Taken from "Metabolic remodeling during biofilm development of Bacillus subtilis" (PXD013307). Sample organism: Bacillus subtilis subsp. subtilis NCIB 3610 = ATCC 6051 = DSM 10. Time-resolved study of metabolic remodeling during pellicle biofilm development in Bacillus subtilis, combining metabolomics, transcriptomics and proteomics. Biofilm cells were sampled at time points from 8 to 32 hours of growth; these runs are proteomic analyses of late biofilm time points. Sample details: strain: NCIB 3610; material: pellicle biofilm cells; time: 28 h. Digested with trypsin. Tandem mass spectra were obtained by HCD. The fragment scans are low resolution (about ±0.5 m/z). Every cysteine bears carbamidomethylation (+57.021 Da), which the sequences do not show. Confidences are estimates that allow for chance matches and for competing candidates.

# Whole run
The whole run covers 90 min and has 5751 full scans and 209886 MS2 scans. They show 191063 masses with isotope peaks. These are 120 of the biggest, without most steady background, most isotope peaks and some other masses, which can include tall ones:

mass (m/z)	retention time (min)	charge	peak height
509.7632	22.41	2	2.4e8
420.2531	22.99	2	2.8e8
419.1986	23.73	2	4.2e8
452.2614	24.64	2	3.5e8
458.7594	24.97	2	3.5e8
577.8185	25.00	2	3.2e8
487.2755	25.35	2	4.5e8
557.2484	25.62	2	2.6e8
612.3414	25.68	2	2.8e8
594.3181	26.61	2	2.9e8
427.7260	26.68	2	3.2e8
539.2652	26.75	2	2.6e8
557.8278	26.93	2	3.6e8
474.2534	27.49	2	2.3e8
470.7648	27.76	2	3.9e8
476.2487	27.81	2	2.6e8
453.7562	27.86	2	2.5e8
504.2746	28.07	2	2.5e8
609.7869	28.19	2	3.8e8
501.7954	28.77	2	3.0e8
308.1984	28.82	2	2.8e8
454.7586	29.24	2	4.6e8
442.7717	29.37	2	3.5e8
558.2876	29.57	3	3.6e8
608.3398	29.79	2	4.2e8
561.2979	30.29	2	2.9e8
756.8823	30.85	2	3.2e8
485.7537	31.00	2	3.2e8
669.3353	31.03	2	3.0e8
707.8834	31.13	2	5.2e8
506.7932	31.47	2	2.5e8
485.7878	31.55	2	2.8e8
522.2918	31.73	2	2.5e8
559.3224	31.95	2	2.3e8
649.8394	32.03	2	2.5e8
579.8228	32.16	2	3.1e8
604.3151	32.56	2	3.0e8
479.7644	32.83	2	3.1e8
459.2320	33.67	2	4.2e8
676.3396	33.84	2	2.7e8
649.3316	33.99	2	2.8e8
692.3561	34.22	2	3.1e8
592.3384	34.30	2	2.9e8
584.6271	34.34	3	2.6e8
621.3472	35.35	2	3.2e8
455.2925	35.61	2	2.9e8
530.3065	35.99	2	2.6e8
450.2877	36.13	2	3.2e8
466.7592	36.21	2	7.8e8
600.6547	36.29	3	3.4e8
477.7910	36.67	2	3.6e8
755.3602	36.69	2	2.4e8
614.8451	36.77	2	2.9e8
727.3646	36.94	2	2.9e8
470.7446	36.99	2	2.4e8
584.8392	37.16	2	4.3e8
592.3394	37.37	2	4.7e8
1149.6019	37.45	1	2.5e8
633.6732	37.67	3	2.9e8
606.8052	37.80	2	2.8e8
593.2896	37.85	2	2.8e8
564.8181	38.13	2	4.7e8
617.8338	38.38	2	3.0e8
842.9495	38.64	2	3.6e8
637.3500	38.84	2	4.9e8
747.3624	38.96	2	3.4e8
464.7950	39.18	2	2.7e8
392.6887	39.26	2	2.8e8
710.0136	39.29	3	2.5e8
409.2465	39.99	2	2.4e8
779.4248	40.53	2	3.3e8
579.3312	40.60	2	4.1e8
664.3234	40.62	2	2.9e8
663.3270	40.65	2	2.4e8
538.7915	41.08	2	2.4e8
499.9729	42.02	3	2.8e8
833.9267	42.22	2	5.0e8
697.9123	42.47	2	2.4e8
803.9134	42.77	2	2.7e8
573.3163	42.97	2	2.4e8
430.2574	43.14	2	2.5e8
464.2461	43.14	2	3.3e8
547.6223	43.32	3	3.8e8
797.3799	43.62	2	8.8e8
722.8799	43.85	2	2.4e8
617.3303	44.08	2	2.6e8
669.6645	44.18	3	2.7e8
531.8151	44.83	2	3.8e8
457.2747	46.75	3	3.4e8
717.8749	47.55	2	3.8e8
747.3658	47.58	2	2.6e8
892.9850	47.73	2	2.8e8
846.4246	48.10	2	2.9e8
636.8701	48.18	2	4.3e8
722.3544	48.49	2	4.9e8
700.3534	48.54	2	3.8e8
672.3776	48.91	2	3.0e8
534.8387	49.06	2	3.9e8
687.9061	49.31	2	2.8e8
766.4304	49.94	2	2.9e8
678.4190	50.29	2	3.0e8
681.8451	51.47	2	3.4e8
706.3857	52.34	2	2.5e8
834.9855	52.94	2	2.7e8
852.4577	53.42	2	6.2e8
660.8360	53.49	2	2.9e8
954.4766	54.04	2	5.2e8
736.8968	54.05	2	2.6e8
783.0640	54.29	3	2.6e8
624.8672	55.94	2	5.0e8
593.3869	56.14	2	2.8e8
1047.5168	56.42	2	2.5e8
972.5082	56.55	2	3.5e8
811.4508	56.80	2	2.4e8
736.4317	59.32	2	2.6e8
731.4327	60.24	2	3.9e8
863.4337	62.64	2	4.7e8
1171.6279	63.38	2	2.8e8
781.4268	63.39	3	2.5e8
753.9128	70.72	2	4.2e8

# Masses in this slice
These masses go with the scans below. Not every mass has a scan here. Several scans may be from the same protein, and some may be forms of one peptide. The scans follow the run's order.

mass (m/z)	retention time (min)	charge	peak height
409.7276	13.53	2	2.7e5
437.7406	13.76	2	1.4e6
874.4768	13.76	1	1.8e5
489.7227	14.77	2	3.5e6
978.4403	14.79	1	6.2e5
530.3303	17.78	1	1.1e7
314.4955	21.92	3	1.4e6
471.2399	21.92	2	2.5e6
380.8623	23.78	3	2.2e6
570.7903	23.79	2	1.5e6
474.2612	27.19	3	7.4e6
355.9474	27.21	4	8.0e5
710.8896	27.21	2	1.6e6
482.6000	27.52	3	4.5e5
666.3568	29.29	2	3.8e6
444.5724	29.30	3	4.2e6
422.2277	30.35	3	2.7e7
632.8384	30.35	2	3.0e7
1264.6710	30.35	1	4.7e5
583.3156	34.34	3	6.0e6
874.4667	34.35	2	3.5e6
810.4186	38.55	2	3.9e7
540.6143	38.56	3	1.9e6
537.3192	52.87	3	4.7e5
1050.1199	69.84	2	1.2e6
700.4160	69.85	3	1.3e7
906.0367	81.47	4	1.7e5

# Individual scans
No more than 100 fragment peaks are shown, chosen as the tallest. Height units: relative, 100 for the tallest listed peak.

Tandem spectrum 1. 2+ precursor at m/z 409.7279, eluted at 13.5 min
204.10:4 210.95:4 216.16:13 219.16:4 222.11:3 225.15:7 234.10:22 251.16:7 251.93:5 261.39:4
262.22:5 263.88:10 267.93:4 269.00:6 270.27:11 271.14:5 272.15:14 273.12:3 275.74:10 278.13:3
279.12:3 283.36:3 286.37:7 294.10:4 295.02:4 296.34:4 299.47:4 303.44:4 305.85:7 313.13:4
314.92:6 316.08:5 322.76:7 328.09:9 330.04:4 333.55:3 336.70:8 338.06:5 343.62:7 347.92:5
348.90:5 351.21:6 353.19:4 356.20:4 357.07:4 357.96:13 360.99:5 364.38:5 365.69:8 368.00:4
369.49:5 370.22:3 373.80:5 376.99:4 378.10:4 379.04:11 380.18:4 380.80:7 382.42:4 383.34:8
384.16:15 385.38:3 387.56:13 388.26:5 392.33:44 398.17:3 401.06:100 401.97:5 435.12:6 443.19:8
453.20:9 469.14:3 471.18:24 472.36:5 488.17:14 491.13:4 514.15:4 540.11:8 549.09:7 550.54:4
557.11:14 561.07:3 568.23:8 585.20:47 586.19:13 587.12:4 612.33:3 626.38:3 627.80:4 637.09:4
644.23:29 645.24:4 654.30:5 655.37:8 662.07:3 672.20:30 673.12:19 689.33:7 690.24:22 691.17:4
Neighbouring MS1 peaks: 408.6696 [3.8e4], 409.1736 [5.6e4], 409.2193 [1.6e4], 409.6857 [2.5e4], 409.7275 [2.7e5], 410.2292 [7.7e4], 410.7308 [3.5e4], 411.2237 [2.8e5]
Peak labels:
  234.10 y2 +SK
  435.12 y4 +SN
  270.27 b2 +RI
  384.16 b3 +N
  471.18 b4 +S
  585.20 b5 +N
  672.20 b6 +S
  453.20 b4-H2O
  568.23 b5-NH3
  654.30 b6-H2O
  356.20 a3
  443.19 a4
  644.23 y6-H2O or a6
  401.06 precursor-H2O^2+
  472.36 b4 M+1
  586.19 b5 M+1
Possible identities:
  RINSNSK | 0.99
Source protein: ATP-dependent Clp protease ATP-binding subunit ClpX (clpX, P50866)

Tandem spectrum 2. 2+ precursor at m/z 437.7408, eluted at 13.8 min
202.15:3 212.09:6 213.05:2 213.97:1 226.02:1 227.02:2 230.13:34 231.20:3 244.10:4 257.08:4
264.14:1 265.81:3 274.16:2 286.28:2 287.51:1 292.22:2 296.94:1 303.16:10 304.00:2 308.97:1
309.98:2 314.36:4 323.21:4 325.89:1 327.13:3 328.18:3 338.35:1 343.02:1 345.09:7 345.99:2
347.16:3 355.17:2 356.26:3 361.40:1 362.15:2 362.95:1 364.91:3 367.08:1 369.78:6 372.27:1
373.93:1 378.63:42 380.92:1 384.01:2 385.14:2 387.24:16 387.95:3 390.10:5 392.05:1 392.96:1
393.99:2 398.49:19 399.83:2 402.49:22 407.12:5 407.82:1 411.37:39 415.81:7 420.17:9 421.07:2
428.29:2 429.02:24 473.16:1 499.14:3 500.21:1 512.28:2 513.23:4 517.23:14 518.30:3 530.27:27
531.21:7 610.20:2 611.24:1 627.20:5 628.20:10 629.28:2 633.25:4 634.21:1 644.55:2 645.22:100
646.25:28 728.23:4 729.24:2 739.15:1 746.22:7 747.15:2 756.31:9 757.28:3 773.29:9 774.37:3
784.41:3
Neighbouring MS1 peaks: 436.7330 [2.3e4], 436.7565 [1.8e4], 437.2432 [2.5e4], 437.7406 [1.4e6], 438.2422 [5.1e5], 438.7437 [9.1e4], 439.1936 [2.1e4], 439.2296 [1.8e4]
Peak labels:
  303.16 y2 +RK
  402.49 y3 +V
  530.27 y4 +Q
  645.22 y5 +D
  773.29 y6 +Q
  387.24 y6^2+
  230.13 b2 +TQ
  345.09 b3 +D
  728.23 b6 +QVR
  513.23 y4-NH3
  628.20 y5-NH3
  756.31 y6-NH3
  212.09 b2-H2O
  327.13 b3-H2O
  328.18 b3-NH3
  202.15 a2
  429.02 precursor-H2O^2+
  531.21 y4 M+1
  629.28 y5-NH3 M+1
  646.25 y5 M+1
  729.24 b6 M+1
  757.28 y6-NH3 M+1
  774.37 y6 M+1
Possible identities:
  TQDQVRK | 0.99
Source protein: ATP-dependent Clp protease ATP-binding subunit ClpX (clpX, P50866)

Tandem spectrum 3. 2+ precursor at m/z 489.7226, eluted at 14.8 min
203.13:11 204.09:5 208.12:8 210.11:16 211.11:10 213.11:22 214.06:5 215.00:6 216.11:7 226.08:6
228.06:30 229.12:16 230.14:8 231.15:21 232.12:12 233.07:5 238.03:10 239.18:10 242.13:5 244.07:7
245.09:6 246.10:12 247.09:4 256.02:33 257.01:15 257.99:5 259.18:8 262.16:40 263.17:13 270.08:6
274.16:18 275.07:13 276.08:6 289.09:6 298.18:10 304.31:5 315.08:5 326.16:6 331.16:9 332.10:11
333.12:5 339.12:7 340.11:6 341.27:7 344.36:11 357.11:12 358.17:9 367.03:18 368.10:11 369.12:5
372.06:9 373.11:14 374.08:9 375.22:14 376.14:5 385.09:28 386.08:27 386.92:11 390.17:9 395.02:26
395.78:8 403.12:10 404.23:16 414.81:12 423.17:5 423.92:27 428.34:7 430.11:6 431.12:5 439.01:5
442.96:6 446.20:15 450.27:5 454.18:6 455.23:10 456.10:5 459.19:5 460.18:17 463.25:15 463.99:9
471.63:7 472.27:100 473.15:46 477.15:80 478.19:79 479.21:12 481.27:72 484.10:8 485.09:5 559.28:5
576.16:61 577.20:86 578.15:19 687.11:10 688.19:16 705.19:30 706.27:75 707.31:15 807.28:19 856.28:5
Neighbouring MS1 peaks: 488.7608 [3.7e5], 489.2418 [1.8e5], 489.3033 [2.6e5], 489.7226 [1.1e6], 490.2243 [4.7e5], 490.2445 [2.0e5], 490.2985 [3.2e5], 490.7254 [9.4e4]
Peak labels:
  262.16 y2 +DK
  390.17 y3 +Q
  477.15 y4 +S
  576.16 y5 +V
  705.19 y6 +E
  274.16 b3 +DGT
  403.12 b4 +E
  244.07 y2-H2O
  373.11 y3-NH3
  459.19 y4-H2O
  559.28 y5-NH3
  256.02 b3-H2O
  385.09 b4-H2O
  484.10 b5-H2O
  246.10 a3
Possible identities:
  DGTEVSQDK | 0.99
Source protein: ATP-dependent Clp protease ATP-binding subunit ClpX (clpX, P50866)

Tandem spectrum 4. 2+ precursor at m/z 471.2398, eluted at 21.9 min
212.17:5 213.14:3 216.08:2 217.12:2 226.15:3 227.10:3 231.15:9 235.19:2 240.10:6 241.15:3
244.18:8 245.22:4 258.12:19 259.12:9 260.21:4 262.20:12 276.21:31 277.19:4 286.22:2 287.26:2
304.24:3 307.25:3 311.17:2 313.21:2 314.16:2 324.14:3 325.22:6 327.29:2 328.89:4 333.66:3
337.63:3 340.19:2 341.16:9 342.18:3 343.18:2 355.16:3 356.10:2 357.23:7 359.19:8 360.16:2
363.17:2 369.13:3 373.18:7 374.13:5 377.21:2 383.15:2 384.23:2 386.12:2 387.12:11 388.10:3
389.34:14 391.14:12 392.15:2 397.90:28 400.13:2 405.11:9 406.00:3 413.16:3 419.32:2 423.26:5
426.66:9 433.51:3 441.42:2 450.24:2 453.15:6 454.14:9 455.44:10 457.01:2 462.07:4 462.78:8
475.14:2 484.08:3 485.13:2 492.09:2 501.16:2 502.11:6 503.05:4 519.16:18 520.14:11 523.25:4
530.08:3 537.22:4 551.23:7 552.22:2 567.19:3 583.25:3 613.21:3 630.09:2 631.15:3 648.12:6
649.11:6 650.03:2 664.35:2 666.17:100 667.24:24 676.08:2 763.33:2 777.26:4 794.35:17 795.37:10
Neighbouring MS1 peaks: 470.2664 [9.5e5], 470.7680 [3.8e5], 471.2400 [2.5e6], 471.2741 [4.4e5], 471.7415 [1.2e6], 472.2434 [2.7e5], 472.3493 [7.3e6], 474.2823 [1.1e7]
Peak labels:
  519.16 y4
  666.17 y5 +F
  794.35 y6 +K
  397.90 y6^2+
  423.26 b3 +FKF
  537.22 b4 +N
  387.12 y3-H2O
  258.12 b2-H2O or y2-H2O
  276.21 b2 or y2
  405.11 y3 or b3-H2O
  667.24 y5 M+1
Possible identities:
  FKFNEEK | 0.99
Source protein: ATP-dependent Clp protease ATP-binding subunit ClpX (clpX, P50866)

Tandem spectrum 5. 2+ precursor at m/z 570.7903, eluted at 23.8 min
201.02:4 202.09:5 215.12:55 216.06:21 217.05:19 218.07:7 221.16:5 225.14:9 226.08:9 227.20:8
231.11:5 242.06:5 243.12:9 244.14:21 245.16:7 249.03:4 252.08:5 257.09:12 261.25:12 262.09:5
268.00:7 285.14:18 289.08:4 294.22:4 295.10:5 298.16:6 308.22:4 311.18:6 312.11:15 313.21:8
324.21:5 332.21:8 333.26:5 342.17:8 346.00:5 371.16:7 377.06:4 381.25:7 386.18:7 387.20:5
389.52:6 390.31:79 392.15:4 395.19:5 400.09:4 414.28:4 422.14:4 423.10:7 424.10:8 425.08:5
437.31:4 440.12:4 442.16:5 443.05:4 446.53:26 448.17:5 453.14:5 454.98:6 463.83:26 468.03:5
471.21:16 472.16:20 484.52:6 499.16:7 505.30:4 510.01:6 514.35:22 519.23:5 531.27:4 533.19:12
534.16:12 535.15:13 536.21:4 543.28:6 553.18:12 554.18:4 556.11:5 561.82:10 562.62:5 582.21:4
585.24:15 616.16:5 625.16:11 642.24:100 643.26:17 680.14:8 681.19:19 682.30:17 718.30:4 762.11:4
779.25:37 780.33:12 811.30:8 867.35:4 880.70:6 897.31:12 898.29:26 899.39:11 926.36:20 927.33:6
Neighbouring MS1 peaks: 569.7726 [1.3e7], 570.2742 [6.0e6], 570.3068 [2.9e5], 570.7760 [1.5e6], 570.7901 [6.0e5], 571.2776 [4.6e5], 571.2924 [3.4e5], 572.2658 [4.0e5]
Peak labels:
  312.11 y2 +HR
  472.16 y3 +C
  585.24 y4 +I
  642.24 y5 +G
  779.25 y6 +H
  390.31 y6^2+
  926.36 y7 +F
  463.83 y7^2+
  514.35 y8^2+ +T
  215.12 b2 +LT
  499.16 b4 +FH
  295.10 y2-NH3
  811.30 b7-H2O
  471.21 a4
  561.82 precursor-H2O^2+
  643.26 y5 M+1
  780.33 y6 M+1
  927.33 y7 M+1
Possible identities:
  LTFHGICHR | 0.99
Source protein: Ferric uptake regulation protein (fur, P54574)

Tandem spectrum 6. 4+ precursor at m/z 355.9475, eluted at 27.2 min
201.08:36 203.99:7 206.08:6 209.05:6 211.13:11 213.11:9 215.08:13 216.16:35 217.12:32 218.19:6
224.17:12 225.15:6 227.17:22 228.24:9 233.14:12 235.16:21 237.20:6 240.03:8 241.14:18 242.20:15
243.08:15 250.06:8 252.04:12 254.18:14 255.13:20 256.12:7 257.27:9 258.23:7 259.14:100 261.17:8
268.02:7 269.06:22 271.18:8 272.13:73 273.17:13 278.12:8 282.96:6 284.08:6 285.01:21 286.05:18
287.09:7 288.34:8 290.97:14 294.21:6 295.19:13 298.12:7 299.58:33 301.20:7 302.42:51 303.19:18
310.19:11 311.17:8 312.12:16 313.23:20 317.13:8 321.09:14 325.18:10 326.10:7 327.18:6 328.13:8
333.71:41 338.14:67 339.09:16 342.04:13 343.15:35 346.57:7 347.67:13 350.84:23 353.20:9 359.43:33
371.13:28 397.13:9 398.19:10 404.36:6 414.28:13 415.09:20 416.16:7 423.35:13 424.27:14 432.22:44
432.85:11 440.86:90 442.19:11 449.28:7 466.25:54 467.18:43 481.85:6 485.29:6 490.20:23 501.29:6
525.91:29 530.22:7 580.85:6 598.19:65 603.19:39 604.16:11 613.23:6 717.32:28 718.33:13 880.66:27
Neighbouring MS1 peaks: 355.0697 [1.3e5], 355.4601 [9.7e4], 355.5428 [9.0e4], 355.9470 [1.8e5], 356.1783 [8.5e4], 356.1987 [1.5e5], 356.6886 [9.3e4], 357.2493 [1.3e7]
Peak labels:
  303.19 y2 +KR
  466.25 y3 +Y
  603.19 y4 +H
  717.32 y5 +N
  440.86 y6^2+ +Y
  490.20 y7^2+ +V
  525.91 y8^2+ +A
  201.08 b2 +SL
  272.13 b3 +A
  371.13 b4 +V
  442.19 b5 +A
  271.18 b6^2+ +V
  353.20 b4-H2O or b7^2+
  604.16 y4 M+1
  718.33 y5 M+1
Possible identities:
  SLAVAVYNHYKR | 0.99
Source protein: ATP-dependent Clp protease ATP-binding subunit ClpX (clpX, P50866)

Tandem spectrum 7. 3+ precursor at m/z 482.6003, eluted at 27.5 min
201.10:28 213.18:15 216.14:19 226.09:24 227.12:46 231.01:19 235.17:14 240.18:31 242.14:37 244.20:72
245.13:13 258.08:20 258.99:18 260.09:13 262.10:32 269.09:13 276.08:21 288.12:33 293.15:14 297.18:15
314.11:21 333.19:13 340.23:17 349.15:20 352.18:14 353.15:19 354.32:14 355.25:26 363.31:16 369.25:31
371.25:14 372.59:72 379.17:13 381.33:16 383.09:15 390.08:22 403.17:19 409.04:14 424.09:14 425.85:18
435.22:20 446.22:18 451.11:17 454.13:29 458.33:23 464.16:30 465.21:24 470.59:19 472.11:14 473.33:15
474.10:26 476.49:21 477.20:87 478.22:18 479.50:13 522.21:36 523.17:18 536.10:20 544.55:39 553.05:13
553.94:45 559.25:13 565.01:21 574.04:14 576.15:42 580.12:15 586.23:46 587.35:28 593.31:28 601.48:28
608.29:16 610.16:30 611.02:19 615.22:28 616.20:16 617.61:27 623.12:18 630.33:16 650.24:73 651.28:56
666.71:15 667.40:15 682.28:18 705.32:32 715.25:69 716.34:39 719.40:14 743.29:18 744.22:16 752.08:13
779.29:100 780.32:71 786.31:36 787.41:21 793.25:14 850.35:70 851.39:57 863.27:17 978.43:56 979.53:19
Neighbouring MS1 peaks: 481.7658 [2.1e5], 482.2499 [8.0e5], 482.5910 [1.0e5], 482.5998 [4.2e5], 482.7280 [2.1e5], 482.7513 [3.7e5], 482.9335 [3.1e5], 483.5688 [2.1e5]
Against scan 3, the neutral mass is about 467.35 Da heavier. Shared peaks include that scan's y2, y3, y4, y5 and y6.
Peak labels:
  262.10 y2 +DK
  390.08 y3 +Q
  477.20 y4 +S
  576.15 y5 +V
  705.32 y6 +E
  353.15 y6^2+
  978.43 y9 +DGT
  553.94 y10^2+ +K
  610.16 y11^2+ +L
  227.12 b2 +LL
  340.23 b3 +L
  371.25 b7^2+
  650.24 b12^2+
  559.25 y5-NH3
  478.22 y4 M+1
  979.53 y9 M+1
Possible identities:
  LLLKDGTEVSQDK | 0.99
Source protein: ATP-dependent Clp protease ATP-binding subunit ClpX (clpX, P50866)

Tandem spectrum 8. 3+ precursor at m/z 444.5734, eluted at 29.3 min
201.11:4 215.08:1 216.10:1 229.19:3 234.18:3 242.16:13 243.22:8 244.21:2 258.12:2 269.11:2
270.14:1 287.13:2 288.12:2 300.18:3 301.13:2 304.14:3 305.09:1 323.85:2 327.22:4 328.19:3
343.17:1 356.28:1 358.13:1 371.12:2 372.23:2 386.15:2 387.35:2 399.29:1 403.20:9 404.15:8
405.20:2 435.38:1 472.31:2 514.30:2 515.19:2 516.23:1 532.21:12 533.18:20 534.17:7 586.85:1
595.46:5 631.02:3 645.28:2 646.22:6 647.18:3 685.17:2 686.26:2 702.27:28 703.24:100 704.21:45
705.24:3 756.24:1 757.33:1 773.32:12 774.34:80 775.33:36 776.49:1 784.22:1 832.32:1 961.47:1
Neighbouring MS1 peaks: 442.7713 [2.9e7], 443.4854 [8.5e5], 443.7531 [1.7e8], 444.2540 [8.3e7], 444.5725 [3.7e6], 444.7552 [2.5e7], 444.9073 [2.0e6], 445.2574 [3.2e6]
Peak labels:
  234.18 y2 +SK
  595.46 y10^2+
  631.02 y11^2+ +A
  371.12 b4
Possible identities:
  AADLEKEDLLSK | 0.90
Source protein: ATP-dependent Clp protease ATP-binding subunit ClpX (clpX, P50866)

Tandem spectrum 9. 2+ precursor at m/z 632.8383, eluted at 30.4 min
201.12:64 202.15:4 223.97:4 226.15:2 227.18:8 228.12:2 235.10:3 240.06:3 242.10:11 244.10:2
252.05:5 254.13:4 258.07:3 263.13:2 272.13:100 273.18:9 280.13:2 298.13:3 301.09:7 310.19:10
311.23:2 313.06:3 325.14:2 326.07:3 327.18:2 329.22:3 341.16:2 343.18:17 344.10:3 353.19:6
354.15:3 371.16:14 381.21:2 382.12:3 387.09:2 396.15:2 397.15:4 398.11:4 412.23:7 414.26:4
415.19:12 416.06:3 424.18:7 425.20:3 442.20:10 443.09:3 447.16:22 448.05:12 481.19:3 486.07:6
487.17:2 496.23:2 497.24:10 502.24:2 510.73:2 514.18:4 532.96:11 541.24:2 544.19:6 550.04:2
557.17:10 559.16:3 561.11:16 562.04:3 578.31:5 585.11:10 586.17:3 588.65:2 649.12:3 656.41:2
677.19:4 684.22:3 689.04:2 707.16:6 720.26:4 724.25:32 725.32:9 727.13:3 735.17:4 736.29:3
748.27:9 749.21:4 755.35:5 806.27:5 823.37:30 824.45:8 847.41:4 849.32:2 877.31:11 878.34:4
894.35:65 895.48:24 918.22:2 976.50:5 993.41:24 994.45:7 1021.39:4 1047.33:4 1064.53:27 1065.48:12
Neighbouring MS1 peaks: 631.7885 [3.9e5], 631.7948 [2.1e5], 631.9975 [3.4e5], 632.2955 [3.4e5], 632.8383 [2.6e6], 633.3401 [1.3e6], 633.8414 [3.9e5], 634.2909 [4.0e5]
Against scan 6, this peptide measures about 156.10 Da lighter. Shared peaks include scan 6's b2, b3, b4 and b5. Moved by the same mass: that scan's y3 to 310.19 (y2 here), y4 to 447.16 (y3 here), y5 to 561.11 (y4 here).
Peak labels:
  310.19 y2 +YK
  447.16 y3 +H
  561.11 y4 +N
  724.25 y5 +Y
  823.37 y6 +V
  894.35 y7 +A
  993.41 y8 +V
  497.24 y8^2+
  1064.53 y9 +A
  532.96 y9^2+
  201.12 b2 +SL
  272.13 b3 +A
  371.16 b4 +V
  442.20 b5 +A
  541.24 b6 +V
  544.19 y4-NH3
  877.31 y7-NH3
  254.13 b3-H2O
  353.19 b4-H2O
  424.18 b5-H2O
  244.10 a3
  343.18 a4
  443.09 b5 M+1
  562.04 y4 M+1
  725.32 y5 M+1
  824.45 y6 M+1
  878.34 y7-NH3 M+1
  895.48 y7 M+1
  994.45 y8 M+1
  1065.48 y9 M+1
Possible identities:
  SLAVAVYNHYK | 0.99
Source protein: ATP-dependent Clp protease ATP-binding subunit ClpX (clpX, P50866)

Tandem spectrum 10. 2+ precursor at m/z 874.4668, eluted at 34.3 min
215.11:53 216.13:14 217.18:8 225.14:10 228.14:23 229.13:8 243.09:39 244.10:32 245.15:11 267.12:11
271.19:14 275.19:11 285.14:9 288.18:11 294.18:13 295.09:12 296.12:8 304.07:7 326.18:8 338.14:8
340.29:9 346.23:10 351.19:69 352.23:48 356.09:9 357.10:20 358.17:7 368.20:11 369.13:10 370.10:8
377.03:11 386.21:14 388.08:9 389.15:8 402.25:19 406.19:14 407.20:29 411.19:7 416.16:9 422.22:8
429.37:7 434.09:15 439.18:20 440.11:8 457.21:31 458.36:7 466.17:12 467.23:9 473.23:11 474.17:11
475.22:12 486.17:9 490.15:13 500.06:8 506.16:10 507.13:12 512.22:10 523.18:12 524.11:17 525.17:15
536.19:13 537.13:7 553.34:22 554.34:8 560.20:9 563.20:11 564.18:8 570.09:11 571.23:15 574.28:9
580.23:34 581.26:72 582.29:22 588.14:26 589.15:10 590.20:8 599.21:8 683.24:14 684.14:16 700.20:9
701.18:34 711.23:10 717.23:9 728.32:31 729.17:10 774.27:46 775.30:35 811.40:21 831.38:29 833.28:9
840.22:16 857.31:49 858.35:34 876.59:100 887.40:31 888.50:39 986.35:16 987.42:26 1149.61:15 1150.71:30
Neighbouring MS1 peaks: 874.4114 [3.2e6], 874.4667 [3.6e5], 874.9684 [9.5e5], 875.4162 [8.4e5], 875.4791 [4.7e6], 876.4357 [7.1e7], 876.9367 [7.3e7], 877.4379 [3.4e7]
Peak labels:
  275.19 y2 +KK
  346.23 y3 +A
  474.17 y4 +Q
  717.23 y6 +QD
  774.27 y7 +G
  887.40 y8 +I
  986.35 y9 +V
  1149.61 y10 +Y
  243.09 b2 +EI
  356.09 b3 +L
  599.21 b5 +NE
  225.14 b2-H2O
  338.14 b3-H2O
  581.26 b5-H2O
  215.11 a2
  571.23 a5 or y5-H2O
Possible identities:
  EILNEYVIGQDQAKK | 0.99
Source protein: ATP-dependent Clp protease ATP-binding subunit ClpX (clpX, P50866)

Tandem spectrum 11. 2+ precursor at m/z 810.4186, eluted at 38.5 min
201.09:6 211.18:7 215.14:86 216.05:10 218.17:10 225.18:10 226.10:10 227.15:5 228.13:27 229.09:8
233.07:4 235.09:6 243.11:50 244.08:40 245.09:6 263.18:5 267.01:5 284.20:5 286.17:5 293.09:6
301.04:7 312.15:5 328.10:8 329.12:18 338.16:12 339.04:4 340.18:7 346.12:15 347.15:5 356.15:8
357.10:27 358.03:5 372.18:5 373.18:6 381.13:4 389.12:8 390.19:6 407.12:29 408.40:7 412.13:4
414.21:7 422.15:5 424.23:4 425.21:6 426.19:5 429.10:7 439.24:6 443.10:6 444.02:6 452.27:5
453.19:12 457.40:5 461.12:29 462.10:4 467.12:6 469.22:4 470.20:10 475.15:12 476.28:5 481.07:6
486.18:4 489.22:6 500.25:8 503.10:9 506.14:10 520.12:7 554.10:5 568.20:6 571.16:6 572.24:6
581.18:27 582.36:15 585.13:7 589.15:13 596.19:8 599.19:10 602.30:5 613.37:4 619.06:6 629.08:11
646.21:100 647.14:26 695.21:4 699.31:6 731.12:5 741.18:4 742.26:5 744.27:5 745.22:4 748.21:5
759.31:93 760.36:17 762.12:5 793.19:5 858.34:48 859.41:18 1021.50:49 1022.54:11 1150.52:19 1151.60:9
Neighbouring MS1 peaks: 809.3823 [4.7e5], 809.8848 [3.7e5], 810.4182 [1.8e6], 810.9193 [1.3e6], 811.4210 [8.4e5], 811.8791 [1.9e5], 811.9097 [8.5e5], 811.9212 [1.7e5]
Relative to scan 10, the neutral mass is about 128.10 Da lighter. Recurring here: scan 10's b2, b3 and b5. Moved by the same mass: that scan's y3 to 218.17 (y2 here), y4 to 346.12 (y3 here), y6 to 589.15 (y5 here), y7 to 646.21 (y6 here), y8 to 759.31 (y7 here).
Peak labels:
  218.17 y2 +AK
  346.12 y3 +Q
  461.12 y4 +D
  589.15 y5 +Q
  646.21 y6 +G
  759.31 y7 +I
  858.34 y8 +V
  1021.50 y9 +Y
  1150.52 y10 +E
  243.11 b2 +EI
  356.15 b3 +L
  470.20 b4 +N
  599.19 b5 +E
  201.09 y2-NH3
  329.12 y3-NH3
  443.10 y4-H2O
  742.26 y7-NH3
  225.18 b2-H2O
  338.16 b3-H2O
  452.27 b4-H2O
  453.19 b4-NH3
  581.18 b5-H2O
  744.27 b6-H2O
  215.14 a2
  462.10 y4 M+1
  647.14 y6 M+1
  760.36 y7 M+1
  859.41 y8 M+1
  1022.54 y9 M+1
  1151.60 y10 M+1
Possible identities:
  EILNEYVIGQDQAK | 0.99
Source protein: ATP-dependent Clp protease ATP-binding subunit ClpX (clpX, P50866)

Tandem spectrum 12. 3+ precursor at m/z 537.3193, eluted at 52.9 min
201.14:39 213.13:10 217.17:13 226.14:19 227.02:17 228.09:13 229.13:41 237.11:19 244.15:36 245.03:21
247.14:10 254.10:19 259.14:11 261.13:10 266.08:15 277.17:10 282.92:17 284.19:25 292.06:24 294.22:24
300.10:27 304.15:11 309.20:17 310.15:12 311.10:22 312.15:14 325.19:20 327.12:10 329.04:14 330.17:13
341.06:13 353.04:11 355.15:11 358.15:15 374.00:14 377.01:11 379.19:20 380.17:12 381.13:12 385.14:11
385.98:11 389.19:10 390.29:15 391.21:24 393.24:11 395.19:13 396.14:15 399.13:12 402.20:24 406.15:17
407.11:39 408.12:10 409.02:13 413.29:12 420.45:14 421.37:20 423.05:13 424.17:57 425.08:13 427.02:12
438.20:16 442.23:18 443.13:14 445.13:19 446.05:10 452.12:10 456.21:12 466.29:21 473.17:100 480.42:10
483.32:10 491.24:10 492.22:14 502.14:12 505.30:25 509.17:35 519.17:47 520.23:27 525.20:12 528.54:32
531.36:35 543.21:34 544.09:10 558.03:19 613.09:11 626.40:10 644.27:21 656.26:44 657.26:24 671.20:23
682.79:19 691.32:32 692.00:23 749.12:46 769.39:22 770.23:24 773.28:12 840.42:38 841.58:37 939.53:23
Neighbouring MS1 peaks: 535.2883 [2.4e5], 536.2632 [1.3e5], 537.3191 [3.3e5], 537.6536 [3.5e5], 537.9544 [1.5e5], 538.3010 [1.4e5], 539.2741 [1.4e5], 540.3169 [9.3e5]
Peak labels:
  244.15 y2 +PK
  442.23 y3 +K(but)
  543.21 y4 +T
  656.26 y5 +L
  769.39 y6 +I
  840.42 y7 +A
  939.53 y8 +V
  691.32 y12^2+
  749.12 y13^2+ +D
  229.13 b2 +LD
  358.15 b3 +E
  558.03 b5 +EA
  671.20 b6 +L
  770.23 b7 +V
  424.17 y3-H2O
  201.14 a2
  531.36 precursor-H2O^3+
  425.08 y3-H2O M+1
  544.09 y4 M+1
  657.26 y5 M+1
Possible identities:
  LDEEALVAILTK(but)PK | 0.75
  something unlisted | 0.25
Source protein: ATP-dependent Clp protease ATP-binding subunit ClpX (clpX, P50866), if the peptide is right

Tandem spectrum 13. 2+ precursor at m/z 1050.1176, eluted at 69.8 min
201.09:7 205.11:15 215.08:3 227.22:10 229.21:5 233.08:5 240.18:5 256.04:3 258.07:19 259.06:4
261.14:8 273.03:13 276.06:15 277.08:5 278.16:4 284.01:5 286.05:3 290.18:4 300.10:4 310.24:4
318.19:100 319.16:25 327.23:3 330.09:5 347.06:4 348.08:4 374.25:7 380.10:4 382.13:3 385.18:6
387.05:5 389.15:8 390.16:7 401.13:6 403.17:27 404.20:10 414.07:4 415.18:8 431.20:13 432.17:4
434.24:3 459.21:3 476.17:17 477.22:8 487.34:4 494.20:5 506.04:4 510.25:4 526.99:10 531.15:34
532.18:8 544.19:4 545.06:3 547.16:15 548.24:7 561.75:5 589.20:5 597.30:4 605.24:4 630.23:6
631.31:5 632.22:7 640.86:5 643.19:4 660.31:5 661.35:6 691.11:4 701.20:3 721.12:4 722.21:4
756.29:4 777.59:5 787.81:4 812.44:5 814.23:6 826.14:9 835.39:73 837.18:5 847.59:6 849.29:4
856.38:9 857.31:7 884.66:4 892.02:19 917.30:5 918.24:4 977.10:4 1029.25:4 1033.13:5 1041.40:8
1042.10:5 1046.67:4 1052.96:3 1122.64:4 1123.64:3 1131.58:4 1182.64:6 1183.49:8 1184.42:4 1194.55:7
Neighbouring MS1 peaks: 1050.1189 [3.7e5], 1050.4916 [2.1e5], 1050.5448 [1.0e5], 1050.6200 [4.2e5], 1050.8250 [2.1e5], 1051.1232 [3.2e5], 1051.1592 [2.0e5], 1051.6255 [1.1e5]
Peak labels:
  276.06 y2 +EK
  389.15 y3 +L
  476.17 y4 +S
  547.16 y5 +A
  660.31 y6 +I
  856.38 y8 +PV
  1182.64 y11 +GRL
  835.39 y15^2+
  892.02 y16^2+ +I
  205.11 b2 +FG
  318.19 b3 +L
  431.20 b4 +I
  258.07 y2-H2O
  459.21 y4-NH3
  826.14 y15-H2O^2+
  300.10 b3-H2O
  510.25 b5-H2O
  290.18 a3
  403.17 a4
  432.17 b4 M+1
  548.24 y5 M+1
Possible identities:
  FGLIPEFIGRLPVIASLEK | 0.99
Source protein: ATP-dependent Clp protease ATP-binding subunit ClpX (clpX, P50866)

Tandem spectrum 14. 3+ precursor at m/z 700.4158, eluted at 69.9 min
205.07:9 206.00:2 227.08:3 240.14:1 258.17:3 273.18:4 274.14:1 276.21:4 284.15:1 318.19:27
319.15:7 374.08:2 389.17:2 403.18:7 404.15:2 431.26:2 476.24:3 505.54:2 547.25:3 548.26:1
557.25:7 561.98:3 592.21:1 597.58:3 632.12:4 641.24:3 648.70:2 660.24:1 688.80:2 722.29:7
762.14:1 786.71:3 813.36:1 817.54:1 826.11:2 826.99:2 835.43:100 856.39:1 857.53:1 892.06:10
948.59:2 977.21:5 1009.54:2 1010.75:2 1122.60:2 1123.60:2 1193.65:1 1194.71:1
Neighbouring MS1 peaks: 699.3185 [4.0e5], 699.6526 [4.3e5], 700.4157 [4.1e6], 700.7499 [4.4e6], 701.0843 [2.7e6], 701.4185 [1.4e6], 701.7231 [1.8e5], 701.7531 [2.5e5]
The same neutral mass as scan 13, at another charge and at about the same time. Recurring here: scan 13's b2, b3, b4, y2, y4, y5 and y15^2+.
Peak labels:
  276.21 y2 +EK
  476.24 y4 +SL
  547.25 y5 +A
  786.71 y14^2+
  835.43 y15^2+ +P
  205.07 b2 +FG
  318.19 b3 +L
  431.26 b4 +I
  258.17 y2-H2O
  826.11 y15-H2O^2+
  548.26 y5 M+1
Possible identities:
  FGLIPEFIGRLPVIASLEK | 0.99
Source protein: ATP-dependent Clp protease ATP-binding subunit ClpX (clpX, P50866)

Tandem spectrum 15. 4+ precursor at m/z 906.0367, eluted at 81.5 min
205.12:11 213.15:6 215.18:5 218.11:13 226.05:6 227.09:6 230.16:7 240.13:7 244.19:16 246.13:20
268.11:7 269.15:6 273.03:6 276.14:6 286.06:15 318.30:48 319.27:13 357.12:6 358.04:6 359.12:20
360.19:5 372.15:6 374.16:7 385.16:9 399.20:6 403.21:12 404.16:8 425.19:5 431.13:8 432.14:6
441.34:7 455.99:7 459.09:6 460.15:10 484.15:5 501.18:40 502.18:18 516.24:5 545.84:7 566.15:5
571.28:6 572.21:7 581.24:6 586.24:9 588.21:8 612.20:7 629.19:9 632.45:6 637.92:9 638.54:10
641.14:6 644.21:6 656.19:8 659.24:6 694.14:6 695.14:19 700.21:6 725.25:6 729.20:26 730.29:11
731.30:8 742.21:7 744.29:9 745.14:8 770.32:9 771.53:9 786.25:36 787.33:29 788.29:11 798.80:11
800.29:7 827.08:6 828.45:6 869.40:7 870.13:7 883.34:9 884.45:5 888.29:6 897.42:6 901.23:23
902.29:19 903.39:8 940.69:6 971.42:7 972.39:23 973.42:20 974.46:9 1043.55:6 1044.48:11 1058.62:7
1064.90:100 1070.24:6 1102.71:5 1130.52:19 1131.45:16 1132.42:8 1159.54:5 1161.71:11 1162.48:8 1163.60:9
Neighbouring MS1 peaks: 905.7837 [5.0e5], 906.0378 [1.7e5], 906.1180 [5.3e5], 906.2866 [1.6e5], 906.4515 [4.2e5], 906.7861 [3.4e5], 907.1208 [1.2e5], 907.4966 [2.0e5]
Peak labels:
  244.19 y2 +PK
  372.15 y3 +K
  586.24 y5 +LT
  205.12 b2 +FG
  318.30 b3 +L
  1130.52 b10
  786.25 b7-H2O
  1131.45 b10 M+1
Possible identities:
  FGLIPEFIGRLPVIASLEKLDEEALVAILTKPK isolated at M+1 | 0.85
  something unlisted | 0.15
Source protein: ATP-dependent Clp protease ATP-binding subunit ClpX (clpX, P50866)

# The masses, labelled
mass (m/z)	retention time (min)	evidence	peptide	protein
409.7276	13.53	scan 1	RINSNSK	clpX
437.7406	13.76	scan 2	TQDQVRK	clpX
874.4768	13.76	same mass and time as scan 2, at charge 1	TQDQVRK	clpX
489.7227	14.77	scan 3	DGTEVSQDK	clpX
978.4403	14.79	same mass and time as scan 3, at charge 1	DGTEVSQDK	clpX
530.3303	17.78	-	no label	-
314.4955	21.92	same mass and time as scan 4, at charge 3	FKFNEEK	clpX
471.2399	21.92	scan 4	FKFNEEK	clpX
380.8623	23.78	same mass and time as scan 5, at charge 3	LTFHGICHR	fur
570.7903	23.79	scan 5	LTFHGICHR	fur
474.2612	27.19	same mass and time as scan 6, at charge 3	SLAVAVYNHYKR	clpX
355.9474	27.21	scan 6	SLAVAVYNHYKR	clpX
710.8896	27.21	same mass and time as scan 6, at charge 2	SLAVAVYNHYKR	clpX
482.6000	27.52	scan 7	LLLKDGTEVSQDK	clpX
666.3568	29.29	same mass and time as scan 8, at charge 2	AADLEKEDLLSK	clpX
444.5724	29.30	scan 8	AADLEKEDLLSK	clpX
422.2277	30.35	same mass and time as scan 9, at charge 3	SLAVAVYNHYK	clpX
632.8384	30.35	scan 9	SLAVAVYNHYK	clpX
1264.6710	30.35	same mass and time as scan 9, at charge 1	SLAVAVYNHYK	clpX
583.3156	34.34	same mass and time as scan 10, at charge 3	EILNEYVIGQDQAKK	clpX
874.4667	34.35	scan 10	EILNEYVIGQDQAKK	clpX
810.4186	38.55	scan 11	EILNEYVIGQDQAK	clpX
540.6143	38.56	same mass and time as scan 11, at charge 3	EILNEYVIGQDQAK	clpX
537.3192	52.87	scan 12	LDEEALVAILTK(but)PK (uncertain)	clpX, if the peptide is right
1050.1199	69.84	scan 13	FGLIPEFIGRLPVIASLEK	clpX
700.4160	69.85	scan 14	FGLIPEFIGRLPVIASLEK	clpX
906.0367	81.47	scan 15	FGLIPEFIGRLPVIASLEKLDEEALVAILTKPK isolated at M+1	clpX

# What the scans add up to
- Scans 1, 2, 3, 4, 6, 7, 8, 9, 10, 11, 13, 14 and 15: 12 peptides of ATP-dependent Clp protease ATP-binding subunit ClpX (clpX, P50866). These scans cover residues 2-8, 19-25, 69-101, 272-283, 292-324 and 405-417 of its 420 residues. Scan 12 may belong here too.